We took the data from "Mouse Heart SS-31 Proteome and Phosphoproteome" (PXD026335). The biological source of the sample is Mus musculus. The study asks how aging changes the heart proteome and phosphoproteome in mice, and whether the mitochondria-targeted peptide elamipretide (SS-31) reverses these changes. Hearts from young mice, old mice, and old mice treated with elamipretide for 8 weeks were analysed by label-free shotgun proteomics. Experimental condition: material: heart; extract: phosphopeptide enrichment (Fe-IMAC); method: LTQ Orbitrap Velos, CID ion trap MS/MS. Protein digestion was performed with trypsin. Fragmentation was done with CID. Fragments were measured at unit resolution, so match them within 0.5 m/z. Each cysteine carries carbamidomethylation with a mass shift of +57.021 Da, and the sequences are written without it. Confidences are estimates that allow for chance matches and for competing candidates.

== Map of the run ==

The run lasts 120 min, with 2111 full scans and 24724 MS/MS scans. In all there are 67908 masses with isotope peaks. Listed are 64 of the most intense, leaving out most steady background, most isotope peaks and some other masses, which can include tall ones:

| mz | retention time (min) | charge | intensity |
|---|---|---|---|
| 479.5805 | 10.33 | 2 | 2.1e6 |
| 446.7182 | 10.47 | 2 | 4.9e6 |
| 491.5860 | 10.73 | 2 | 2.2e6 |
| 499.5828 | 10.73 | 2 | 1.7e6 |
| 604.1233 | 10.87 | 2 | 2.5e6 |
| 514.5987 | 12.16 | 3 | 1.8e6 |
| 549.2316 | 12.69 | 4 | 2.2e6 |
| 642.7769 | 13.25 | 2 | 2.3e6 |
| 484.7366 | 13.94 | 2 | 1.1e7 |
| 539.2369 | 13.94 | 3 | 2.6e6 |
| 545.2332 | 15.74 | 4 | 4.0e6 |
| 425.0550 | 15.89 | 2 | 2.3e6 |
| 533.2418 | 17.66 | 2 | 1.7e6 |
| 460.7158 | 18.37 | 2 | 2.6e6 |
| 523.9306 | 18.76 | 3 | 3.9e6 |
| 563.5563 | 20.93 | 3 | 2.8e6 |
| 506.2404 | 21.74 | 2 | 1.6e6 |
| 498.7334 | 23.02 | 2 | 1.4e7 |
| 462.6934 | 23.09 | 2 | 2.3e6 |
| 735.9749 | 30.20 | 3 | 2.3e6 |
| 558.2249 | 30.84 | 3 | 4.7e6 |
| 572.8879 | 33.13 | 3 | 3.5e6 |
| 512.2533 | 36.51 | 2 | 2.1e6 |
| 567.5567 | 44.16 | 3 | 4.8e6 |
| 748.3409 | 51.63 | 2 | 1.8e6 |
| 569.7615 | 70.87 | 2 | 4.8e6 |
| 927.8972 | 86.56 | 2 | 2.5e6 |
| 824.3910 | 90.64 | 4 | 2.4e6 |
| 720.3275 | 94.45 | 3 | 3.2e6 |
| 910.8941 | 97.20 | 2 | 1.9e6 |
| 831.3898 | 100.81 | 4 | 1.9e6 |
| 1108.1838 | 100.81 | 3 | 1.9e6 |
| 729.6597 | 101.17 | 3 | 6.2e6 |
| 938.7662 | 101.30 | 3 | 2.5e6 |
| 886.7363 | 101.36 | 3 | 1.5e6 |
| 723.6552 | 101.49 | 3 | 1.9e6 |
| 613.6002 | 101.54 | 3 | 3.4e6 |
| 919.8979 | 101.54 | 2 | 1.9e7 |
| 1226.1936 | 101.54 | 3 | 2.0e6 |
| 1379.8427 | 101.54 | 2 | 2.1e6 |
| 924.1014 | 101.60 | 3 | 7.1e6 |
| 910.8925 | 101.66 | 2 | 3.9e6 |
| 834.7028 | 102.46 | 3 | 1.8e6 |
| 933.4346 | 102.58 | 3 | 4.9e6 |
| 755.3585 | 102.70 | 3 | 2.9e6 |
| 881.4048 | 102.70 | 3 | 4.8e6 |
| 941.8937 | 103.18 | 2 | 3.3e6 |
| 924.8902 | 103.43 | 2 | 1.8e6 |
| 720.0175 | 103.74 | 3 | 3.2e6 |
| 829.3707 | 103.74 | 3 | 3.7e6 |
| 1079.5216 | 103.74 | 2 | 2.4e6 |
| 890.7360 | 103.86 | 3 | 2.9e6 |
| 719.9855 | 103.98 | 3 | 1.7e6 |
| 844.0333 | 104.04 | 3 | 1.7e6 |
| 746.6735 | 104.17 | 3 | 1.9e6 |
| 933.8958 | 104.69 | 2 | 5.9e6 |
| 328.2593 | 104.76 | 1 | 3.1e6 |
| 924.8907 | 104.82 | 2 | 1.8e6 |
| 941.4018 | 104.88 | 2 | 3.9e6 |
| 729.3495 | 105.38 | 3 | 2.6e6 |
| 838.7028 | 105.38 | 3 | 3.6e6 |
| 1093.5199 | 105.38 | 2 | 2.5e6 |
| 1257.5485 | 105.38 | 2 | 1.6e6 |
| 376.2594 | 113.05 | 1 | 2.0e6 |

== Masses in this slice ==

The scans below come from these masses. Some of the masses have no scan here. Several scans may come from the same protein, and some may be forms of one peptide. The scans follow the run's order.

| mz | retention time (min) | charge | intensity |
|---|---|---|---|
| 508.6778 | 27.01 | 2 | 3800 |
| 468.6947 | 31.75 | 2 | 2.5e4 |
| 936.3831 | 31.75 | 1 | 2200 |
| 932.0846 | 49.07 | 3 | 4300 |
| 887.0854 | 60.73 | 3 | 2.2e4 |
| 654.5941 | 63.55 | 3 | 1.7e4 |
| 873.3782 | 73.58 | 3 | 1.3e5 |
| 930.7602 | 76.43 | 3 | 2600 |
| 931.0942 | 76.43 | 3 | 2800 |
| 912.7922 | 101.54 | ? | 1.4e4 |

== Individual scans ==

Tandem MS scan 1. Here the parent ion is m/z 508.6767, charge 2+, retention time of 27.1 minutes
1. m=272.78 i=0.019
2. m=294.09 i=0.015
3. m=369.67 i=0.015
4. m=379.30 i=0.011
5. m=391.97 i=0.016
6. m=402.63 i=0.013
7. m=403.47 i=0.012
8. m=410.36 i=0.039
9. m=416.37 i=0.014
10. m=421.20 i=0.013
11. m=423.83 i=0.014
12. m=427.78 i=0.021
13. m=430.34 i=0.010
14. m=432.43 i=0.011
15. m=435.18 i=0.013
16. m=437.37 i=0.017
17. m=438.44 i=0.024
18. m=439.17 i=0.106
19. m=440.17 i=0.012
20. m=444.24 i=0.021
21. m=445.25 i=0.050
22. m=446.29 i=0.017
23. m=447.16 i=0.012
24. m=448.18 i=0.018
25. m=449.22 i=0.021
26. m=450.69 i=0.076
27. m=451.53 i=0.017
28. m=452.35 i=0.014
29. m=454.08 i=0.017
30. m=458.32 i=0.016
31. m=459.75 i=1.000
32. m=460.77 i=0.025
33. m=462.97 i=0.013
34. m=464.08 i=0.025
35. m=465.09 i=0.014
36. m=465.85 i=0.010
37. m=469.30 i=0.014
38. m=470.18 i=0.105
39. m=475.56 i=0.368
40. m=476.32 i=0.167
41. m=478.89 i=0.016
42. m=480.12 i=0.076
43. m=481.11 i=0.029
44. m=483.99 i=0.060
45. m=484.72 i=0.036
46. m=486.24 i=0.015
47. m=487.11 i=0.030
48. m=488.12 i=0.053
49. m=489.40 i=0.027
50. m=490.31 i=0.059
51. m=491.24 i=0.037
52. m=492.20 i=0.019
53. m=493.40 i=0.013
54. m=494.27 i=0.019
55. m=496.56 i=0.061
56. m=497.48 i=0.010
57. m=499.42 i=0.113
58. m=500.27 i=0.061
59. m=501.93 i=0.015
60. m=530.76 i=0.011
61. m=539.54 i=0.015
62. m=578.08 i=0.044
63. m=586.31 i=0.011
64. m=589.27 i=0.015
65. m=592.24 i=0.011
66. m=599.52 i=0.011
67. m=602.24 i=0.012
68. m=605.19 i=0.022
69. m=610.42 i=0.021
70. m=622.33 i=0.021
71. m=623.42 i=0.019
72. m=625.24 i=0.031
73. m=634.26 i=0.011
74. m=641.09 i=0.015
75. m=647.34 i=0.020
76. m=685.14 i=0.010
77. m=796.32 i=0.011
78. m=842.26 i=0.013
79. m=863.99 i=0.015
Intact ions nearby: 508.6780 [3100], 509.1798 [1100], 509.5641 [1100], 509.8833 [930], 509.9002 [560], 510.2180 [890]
Fragment assignments: 439.17: y3 +S[Phospho]PR | 625.24: y5 +GE | 449.22: b4 | 578.08: b5 +E | 470.18: y4-H3PO4 | 480.12: b5-H3PO4 | 459.75: prec-H3PO4++ | 499.42: prec-H2O++ | 440.17: y3 M+1 | 481.11: b5-H3PO4 M+1
Best hit: [Gln->pyro-Glu]-QS[Phospho]LGES[Phospho]PR (95%)

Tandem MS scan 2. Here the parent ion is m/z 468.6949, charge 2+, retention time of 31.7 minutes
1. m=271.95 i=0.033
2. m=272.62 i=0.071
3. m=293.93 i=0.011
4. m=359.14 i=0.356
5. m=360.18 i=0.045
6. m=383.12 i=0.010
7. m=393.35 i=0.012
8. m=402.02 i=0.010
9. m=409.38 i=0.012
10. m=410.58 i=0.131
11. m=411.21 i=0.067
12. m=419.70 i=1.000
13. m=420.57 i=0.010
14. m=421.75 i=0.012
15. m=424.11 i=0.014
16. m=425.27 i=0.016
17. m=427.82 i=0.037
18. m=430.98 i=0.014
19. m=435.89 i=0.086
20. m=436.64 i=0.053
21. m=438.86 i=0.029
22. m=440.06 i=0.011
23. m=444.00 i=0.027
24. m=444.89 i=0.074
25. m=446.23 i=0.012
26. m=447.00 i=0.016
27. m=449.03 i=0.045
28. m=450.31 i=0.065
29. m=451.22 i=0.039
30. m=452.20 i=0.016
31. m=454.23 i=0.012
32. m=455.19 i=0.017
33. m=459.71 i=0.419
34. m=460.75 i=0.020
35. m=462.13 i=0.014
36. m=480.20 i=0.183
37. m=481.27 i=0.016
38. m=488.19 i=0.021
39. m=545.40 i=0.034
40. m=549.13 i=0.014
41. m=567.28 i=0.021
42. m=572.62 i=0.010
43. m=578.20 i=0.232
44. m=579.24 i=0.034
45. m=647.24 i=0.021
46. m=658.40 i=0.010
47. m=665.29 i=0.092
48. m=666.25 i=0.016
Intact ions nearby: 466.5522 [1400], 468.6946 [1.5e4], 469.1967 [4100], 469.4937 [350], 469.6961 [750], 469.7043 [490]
Against scan 1, this peptide measures about 79.96 Da lighter. Recurring here: that scan's b4 and b5. Moved by the same mass: that scan's y3 to 359.14, y5 to 545.40.
Fragment assignments: 359.14: y3 +SPR | 488.19: y4 +E | 545.40: y5 +G | 449.03: b4 | 578.20: b5 +E | 665.29: b6 +S | 480.20: b5-H3PO4 | 567.28: b6-H3PO4 | 647.24: b6-H2O | 419.70: prec-H3PO4++ | 459.71: prec-H2O++ | 360.18: y3 M+1 | 481.27: b5-H3PO4 M+1 | 579.24: b5 M+1 | 666.25: b6 M+1
Best hit: [Gln->pyro-Glu]-QS[Phospho]LGESPR (98%)

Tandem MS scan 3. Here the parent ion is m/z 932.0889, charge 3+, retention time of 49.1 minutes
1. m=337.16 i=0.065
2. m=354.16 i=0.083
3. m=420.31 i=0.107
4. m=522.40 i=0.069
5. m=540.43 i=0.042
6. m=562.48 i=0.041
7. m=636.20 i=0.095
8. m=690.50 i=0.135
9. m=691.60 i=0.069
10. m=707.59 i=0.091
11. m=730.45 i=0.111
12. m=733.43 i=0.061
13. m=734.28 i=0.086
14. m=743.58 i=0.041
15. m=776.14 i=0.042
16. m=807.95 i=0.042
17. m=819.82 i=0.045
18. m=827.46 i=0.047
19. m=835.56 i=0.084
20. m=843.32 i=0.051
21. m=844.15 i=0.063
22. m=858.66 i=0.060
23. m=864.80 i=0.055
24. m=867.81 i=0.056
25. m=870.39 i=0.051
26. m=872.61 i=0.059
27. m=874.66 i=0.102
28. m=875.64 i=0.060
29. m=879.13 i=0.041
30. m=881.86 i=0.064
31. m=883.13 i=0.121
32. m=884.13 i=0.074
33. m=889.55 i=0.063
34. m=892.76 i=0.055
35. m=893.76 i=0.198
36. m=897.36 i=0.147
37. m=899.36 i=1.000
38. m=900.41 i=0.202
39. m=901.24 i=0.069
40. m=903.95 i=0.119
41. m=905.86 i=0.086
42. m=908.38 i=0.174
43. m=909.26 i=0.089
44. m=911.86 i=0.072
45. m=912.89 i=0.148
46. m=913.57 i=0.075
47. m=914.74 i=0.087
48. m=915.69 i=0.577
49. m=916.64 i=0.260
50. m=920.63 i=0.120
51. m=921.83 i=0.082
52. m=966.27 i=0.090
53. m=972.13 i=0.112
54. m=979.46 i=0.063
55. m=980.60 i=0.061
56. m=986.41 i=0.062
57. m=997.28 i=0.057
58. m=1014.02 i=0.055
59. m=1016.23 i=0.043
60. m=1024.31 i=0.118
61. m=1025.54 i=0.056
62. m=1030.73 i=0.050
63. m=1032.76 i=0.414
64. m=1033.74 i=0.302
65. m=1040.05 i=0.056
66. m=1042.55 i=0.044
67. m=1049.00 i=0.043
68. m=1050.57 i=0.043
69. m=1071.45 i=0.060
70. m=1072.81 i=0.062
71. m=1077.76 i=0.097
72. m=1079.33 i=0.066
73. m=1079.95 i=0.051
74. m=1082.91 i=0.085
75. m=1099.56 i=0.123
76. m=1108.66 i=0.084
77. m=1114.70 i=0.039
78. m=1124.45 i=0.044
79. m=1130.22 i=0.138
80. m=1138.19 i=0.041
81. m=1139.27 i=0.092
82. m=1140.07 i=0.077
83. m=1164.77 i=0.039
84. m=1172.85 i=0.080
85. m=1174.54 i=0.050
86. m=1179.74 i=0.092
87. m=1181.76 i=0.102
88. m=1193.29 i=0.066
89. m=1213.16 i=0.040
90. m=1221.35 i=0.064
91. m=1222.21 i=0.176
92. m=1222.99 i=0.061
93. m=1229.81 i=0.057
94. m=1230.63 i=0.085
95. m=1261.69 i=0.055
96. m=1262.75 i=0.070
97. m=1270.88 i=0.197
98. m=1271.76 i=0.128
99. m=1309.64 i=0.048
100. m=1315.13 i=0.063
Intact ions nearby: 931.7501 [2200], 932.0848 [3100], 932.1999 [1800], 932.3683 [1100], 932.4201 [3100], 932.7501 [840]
Fragment assignments: 636.20: y5 | 979.46: y8 +SQQ | 1108.66: y9 +E | 1179.74: y10 +A | 1032.76: y18++ | 1222.21: y21++ +S[Phospho]PD | 1270.88: y22++ +P | 730.45: b6 | 827.46: b7 +P | 1042.55: b9 +NT | 807.95: b14++ | 908.38: b16++ +AE | 1030.73: b19-H3PO4++ | 899.36: prec-H3PO4+++
Best hit: RPPS[Phospho]PDPNTKVSEEAESQQWDTSK via the M+1 peak (80%)

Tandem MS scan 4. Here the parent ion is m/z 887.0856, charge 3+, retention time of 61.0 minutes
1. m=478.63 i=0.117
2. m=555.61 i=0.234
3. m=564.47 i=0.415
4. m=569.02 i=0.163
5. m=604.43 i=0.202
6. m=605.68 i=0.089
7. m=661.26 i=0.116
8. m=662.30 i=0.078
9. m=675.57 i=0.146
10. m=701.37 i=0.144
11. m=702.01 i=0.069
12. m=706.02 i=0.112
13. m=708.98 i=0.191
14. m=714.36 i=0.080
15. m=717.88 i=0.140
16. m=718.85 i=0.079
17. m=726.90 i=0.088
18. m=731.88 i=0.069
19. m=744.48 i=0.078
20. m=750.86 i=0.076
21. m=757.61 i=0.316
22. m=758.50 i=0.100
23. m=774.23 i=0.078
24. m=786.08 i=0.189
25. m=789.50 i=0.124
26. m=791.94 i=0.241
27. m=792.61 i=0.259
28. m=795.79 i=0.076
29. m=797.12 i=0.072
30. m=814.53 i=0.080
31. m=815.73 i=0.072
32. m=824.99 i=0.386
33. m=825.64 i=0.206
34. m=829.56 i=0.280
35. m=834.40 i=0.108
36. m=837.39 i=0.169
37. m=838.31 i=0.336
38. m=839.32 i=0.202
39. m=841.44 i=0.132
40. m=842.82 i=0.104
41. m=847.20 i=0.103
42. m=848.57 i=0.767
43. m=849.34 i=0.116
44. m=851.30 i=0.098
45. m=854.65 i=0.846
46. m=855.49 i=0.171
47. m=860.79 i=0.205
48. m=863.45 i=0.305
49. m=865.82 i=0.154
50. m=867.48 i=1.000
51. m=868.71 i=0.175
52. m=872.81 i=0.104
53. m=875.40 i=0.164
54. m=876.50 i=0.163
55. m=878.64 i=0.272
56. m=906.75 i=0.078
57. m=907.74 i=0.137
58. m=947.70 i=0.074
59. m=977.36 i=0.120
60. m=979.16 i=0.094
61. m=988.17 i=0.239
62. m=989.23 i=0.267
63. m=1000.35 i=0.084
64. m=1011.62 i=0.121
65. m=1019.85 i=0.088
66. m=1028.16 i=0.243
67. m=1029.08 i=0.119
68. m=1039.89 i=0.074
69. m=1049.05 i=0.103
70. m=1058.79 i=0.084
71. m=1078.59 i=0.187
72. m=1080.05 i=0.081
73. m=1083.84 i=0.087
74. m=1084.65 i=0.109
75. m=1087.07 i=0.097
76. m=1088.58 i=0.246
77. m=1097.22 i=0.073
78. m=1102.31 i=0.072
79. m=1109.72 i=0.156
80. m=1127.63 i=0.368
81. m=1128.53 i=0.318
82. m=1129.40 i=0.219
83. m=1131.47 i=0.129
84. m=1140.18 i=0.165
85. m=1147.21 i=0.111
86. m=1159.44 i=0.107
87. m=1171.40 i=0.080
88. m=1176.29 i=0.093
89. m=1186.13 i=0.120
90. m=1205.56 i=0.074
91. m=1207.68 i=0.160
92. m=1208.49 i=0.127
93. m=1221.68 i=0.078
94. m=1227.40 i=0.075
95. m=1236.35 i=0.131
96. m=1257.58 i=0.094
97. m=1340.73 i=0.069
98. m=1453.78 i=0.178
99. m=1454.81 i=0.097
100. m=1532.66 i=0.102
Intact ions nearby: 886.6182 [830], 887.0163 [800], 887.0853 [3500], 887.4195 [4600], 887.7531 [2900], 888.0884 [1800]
Fragment assignments: 789.50: y7 | 1127.63: y11 | 564.47: y11++ | 824.99: y16++ | 1028.16: y19++ +YSR | 1084.65: y20++ +I | 1236.35: y23++ +SES | 1011.62: b9 | 1532.66: b14 | 1140.18: b22++ | 1221.68: b23++ +Y | 714.36: y6-H2O | 1453.78: y15-H3PO4 | 979.16: y19-H3PO4++ | 837.39: b8-H2O | 661.26: b13-H3PO4++ | 838.31: b17-H3PO4++ or b24+++ | 854.65: prec-H3PO4+++ | 1128.53: y11 M+1 | 1454.81: y15-H3PO4 M+1
Best hit: TSSESIYSRPGS[Phospho]SIPGSPGHTIYAK (55%); TSSESIYSRPGSS[Phospho]IPGSPGHTIYAK (25%); TSSESIYSRPGSSIPGS[Phospho]PGHTIYAK (10%)

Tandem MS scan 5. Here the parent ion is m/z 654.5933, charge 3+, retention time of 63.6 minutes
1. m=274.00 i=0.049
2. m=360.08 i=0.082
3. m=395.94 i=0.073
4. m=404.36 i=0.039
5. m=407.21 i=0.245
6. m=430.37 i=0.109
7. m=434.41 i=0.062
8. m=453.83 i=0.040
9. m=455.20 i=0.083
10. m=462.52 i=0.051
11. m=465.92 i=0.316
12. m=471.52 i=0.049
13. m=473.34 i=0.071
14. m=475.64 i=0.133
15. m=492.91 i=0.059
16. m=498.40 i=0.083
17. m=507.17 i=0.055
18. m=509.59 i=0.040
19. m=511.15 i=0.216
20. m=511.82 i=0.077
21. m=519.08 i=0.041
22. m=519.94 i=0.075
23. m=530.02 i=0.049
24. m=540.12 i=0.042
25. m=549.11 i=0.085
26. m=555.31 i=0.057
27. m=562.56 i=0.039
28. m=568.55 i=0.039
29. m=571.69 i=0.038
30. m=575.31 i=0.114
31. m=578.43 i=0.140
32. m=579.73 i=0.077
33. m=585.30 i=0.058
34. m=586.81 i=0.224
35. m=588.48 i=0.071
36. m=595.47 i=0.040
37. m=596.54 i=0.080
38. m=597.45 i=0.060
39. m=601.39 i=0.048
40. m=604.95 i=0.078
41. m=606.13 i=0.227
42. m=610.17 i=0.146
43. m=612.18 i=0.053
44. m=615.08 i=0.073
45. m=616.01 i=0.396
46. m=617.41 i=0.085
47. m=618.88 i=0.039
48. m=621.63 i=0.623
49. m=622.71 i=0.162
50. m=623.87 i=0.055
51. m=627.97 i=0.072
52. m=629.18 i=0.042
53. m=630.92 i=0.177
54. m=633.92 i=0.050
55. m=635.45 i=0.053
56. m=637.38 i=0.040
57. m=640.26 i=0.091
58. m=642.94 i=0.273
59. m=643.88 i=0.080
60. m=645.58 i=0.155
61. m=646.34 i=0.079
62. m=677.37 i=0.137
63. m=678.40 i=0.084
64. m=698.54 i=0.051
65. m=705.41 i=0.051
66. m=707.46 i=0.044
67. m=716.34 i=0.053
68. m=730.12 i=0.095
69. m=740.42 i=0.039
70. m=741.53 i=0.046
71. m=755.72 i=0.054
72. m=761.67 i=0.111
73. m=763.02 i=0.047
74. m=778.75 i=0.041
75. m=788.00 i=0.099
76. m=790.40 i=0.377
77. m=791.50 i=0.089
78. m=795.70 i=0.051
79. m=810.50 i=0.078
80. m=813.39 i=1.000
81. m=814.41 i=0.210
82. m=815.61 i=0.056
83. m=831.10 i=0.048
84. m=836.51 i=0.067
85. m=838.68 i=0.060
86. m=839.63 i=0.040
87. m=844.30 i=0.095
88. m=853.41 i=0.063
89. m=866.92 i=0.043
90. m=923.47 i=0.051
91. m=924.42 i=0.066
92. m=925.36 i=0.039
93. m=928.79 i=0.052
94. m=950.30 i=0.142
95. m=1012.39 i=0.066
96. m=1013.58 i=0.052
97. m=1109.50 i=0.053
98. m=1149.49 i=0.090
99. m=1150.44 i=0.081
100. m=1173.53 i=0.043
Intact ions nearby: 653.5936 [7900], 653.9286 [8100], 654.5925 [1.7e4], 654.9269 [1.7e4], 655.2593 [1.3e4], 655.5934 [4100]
Fragment assignments: 498.40: y4 | 585.30: y5 +S | 716.34: y6 +M | 813.39: y7 +P | 407.21: y7++ | 1012.39: y9 +AQ | 586.81: y10++ +C | 707.46: y12++ +QL | 844.30: y14++ +LC | 549.11: b4 | 677.37: b5 +Q | 790.40: b6 +L | 950.30: b7 +C | 511.15: b8++ +A | 1149.49: b9 +Q | 575.31: b9++ | 621.63: prec-H3PO4+++ | 791.50: b6 M+1 | 814.41: y7 M+1 | 1013.58: y9 M+1 | 1150.44: b9 M+1
Best hit: DCLCQLCAQPMSSS[Phospho]PK (65%); DCLCQLCAQPMSS[Phospho]SPK (25%); DCLCQLCAQPMS[Phospho]SSPK (10%)

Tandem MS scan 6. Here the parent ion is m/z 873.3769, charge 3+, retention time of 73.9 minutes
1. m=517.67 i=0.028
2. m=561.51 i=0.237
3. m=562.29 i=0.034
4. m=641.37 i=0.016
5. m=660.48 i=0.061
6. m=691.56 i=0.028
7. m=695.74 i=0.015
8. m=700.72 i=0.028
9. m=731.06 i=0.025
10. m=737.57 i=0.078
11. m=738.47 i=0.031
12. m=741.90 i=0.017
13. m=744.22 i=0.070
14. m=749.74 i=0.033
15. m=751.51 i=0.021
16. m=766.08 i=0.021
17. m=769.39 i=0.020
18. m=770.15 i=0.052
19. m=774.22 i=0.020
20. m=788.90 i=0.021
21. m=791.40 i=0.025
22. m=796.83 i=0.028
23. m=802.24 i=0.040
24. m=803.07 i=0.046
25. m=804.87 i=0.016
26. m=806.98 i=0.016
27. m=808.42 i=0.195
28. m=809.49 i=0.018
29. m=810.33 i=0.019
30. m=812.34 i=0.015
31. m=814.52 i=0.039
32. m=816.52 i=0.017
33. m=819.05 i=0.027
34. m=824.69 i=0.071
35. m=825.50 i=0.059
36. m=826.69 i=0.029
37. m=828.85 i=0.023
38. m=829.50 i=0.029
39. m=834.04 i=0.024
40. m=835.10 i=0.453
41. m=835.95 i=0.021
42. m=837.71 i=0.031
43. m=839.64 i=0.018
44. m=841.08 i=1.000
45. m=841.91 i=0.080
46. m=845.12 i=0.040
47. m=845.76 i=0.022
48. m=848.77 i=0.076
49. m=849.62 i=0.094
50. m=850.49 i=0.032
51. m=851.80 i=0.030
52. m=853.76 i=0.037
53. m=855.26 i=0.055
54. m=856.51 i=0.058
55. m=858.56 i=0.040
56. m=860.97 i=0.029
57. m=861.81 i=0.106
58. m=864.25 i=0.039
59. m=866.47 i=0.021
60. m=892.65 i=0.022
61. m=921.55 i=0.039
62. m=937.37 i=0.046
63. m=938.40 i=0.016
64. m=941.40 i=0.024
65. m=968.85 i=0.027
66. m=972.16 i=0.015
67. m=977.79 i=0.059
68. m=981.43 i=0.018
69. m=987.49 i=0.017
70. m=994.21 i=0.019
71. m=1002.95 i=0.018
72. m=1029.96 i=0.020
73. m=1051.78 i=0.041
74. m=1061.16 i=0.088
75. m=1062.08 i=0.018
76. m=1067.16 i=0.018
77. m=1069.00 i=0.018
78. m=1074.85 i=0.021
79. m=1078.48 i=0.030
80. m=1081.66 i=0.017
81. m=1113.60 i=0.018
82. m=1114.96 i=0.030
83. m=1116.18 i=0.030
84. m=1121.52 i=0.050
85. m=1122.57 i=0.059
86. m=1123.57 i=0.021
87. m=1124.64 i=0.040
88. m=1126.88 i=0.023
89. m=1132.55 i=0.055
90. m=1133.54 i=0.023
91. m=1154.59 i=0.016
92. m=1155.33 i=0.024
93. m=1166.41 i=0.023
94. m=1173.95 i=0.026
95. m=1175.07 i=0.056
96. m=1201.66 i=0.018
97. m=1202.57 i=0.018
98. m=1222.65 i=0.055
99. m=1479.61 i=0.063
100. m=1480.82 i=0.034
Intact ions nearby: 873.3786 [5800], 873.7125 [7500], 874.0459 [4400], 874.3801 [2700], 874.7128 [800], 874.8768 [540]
Fragment assignments: 866.47: y7 | 937.37: y8 +A | 561.51: y10++ +PS | 660.48: y12++ +PT | 1132.55: b10 | 849.62: y7-NH3 | 1201.66: b11-H3PO4 | 892.65: b17-H3PO4++ | 841.08: prec-H3PO4+++ | 850.49: y7-NH3 M+1 | 938.40: y8 M+1 | 1133.54: b10 M+1
Best hit: [Gln->pyro-Glu]-QS[Phospho]LGESPRTLS[Phospho]PTPSAEGYQDVR (45%); [Gln->pyro-Glu]-QSLGES[Phospho]PRTLS[Phospho]PTPSAEGYQDVR (40%); [Gln->pyro-Glu]-QSLGESPRT[Phospho]LS[Phospho]PTPSAEGYQDVR (5%)

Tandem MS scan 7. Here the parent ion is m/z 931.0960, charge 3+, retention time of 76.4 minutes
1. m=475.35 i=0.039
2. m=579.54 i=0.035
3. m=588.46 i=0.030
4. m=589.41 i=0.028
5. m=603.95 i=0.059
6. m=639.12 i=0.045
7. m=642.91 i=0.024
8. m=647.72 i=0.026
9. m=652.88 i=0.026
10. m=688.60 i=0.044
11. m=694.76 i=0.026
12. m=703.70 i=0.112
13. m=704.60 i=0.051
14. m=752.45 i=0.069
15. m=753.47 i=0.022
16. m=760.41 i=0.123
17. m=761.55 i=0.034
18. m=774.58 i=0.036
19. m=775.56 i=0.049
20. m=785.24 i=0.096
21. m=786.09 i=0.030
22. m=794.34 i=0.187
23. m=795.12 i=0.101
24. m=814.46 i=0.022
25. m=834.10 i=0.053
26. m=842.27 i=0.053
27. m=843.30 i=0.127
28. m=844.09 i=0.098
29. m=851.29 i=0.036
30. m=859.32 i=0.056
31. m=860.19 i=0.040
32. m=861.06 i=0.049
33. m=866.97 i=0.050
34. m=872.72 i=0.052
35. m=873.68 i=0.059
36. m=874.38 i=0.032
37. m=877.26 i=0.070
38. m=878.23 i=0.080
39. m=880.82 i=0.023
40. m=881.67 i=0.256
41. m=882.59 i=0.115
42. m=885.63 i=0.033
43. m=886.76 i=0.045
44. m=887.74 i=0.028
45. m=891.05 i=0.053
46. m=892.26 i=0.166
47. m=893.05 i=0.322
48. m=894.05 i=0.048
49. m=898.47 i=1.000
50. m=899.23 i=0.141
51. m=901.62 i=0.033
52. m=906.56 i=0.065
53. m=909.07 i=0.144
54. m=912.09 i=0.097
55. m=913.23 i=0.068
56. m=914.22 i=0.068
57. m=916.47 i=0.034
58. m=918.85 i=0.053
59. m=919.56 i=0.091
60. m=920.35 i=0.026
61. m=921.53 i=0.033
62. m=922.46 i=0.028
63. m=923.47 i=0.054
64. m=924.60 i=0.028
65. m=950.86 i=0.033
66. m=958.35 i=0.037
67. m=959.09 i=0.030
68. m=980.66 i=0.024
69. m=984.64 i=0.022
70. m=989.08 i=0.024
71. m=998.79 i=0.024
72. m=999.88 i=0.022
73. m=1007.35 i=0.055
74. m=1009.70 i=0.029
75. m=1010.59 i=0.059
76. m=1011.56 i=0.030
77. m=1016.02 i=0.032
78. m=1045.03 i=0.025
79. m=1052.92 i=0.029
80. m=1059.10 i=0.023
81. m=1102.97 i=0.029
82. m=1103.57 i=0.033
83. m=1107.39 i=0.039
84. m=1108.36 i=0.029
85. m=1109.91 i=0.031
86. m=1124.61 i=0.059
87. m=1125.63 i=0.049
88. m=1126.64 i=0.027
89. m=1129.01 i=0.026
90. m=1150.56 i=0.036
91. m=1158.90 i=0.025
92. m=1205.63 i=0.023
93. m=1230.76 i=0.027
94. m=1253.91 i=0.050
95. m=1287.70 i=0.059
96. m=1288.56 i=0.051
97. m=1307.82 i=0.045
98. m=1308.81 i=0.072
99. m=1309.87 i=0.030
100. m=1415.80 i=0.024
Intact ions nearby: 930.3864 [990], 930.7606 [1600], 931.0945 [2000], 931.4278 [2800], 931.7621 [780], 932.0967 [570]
Fragment assignments: 475.35: y5 | 588.46: y6 +I | 760.41: y8 +GD | 1010.59: y10 +SY | 1124.61: y11 +N | 1415.80: y13 +QY | 893.05: y24+++ | 774.58: b7 | 785.24: b14-H3PO4++ | 885.63: b16-H3PO4++ | 703.70: b13-H3PO4++ or y7 | 898.47: prec-H3PO4+++ | 761.55: y8 M+1 | 1011.56: y10 M+1 | 1125.63: y11 M+1
Best hit: NGLHRPVS[Phospho]TDFAQYNSYGDISGGVR via the M+1 peak (50%); NGLHRPVST[Phospho]DFAQYNSYGDISGGVR via the M+1 peak (45%)

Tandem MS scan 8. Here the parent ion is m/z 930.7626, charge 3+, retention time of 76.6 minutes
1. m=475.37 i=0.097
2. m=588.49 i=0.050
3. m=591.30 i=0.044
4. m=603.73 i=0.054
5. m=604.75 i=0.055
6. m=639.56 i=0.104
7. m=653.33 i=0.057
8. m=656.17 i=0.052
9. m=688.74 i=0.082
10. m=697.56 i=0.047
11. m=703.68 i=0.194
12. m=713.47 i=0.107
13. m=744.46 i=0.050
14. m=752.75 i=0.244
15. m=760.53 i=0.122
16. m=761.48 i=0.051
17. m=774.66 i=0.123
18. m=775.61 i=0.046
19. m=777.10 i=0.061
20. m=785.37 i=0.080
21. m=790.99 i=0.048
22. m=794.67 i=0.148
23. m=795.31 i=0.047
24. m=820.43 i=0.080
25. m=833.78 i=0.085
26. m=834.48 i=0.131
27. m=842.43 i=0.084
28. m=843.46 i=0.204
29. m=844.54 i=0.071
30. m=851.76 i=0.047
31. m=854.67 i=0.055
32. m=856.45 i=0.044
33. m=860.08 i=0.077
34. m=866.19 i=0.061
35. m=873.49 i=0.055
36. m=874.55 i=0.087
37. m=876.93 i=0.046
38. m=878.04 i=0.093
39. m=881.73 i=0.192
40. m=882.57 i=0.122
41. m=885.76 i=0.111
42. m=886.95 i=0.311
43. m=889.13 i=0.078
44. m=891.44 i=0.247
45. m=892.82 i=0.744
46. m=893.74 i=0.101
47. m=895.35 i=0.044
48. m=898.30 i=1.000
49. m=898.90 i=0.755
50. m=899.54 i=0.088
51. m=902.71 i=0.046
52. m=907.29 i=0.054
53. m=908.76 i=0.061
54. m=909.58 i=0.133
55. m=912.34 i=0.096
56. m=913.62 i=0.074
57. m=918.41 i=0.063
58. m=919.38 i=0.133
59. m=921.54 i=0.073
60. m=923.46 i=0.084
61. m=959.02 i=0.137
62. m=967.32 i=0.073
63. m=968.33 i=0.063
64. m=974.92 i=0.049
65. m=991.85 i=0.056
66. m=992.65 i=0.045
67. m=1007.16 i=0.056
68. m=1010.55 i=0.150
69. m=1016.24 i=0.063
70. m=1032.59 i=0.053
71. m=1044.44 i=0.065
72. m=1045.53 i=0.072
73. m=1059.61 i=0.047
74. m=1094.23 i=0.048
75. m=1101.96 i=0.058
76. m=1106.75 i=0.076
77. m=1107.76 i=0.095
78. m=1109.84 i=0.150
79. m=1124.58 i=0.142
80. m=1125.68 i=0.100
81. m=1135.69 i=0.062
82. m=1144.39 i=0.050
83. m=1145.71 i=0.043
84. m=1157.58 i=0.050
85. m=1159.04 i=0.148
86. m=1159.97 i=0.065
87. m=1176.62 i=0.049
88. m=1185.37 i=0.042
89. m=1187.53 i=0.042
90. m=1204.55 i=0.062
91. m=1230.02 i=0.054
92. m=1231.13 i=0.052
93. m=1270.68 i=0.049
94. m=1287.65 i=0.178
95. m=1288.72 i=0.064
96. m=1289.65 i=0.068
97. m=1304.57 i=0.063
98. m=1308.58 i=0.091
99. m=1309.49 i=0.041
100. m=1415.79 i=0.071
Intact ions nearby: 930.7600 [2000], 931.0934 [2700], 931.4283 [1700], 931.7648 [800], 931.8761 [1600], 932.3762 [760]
Fragment assignments: 475.37: y5 | 588.49: y6 +I | 760.53: y8 +GD | 923.46: y9 +Y | 1010.55: y10 +S | 1124.58: y11 +N | 1287.65: y12 +Y | 1415.79: y13 +Q | 892.82: y24+++ | 774.66: b7 | 1157.58: b10 +S[Phospho]TD | 1304.57: b11 +F | 688.74: b12++ +A | 752.75: b13++ +Q | 1308.58: b24++ | 886.95: y24-H2O+++ | 843.46: b8-H3PO4 | 1059.61: b10-H3PO4 | 639.56: b12-H3PO4++ | 703.68: b13-H3PO4++ | 885.76: b16-H3PO4++ | 1109.84: b20-H3PO4++ | 898.30: prec-H3PO4+++ | 761.48: y8 M+1 | 775.61: b7 M+1 | 844.54: b8-H3PO4 M+1 | 1125.68: y11 M+1 | 1288.72: y12 M+1
Best hit: NGLHRPVS[Phospho]TDFAQYNSYGDISGGVR (70%); NGLHRPVST[Phospho]DFAQYNSYGDISGGVR (30%)

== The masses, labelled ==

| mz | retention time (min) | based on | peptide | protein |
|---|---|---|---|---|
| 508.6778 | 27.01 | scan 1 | [Gln->pyro-Glu]-QS[Phospho]LGES[Phospho]PR | Ablim1 |
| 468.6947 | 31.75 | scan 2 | [Gln->pyro-Glu]-QS[Phospho]LGESPR | Ablim1 |
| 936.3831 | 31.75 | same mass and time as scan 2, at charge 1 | [Gln->pyro-Glu]-QS[Phospho]LGESPR | Ablim1 |
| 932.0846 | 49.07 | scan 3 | RPPS[Phospho]PDPNTKVSEEAESQQWDTSK via the M+1 peak (uncertain) | Sptbn1, if the peptide is right |
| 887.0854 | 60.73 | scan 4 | TSSESIYSRPGS[Phospho]SIPGSPGHTIYAK (site uncertain) | Ablim1 |
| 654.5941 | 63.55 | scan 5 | DCLCQLCAQPMSSS[Phospho]PK (site uncertain) | Ablim1 |
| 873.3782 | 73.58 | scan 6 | [Gln->pyro-Glu]-QS[Phospho]LGESPRTLS[Phospho]PTPSAEGYQDVR (site uncertain) | Ablim1 |
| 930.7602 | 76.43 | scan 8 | NGLHRPVS[Phospho]TDFAQYNSYGDISGGVR (site uncertain) | Ablim1 |
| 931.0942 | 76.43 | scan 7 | NGLHRPVS[Phospho]TDFAQYNSYGDISGGVR via the M+1 peak (site uncertain) | Ablim1 |
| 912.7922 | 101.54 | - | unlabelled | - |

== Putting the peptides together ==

- Scans 1, 2, 4, 5, 6, 7 and 8: 5 peptides of Actin-binding LIM protein 1 (Ablim1, Q8K4G5). These scans cover residues 203-218, 395-419, 465-487 and 745-769 of its 861 residues.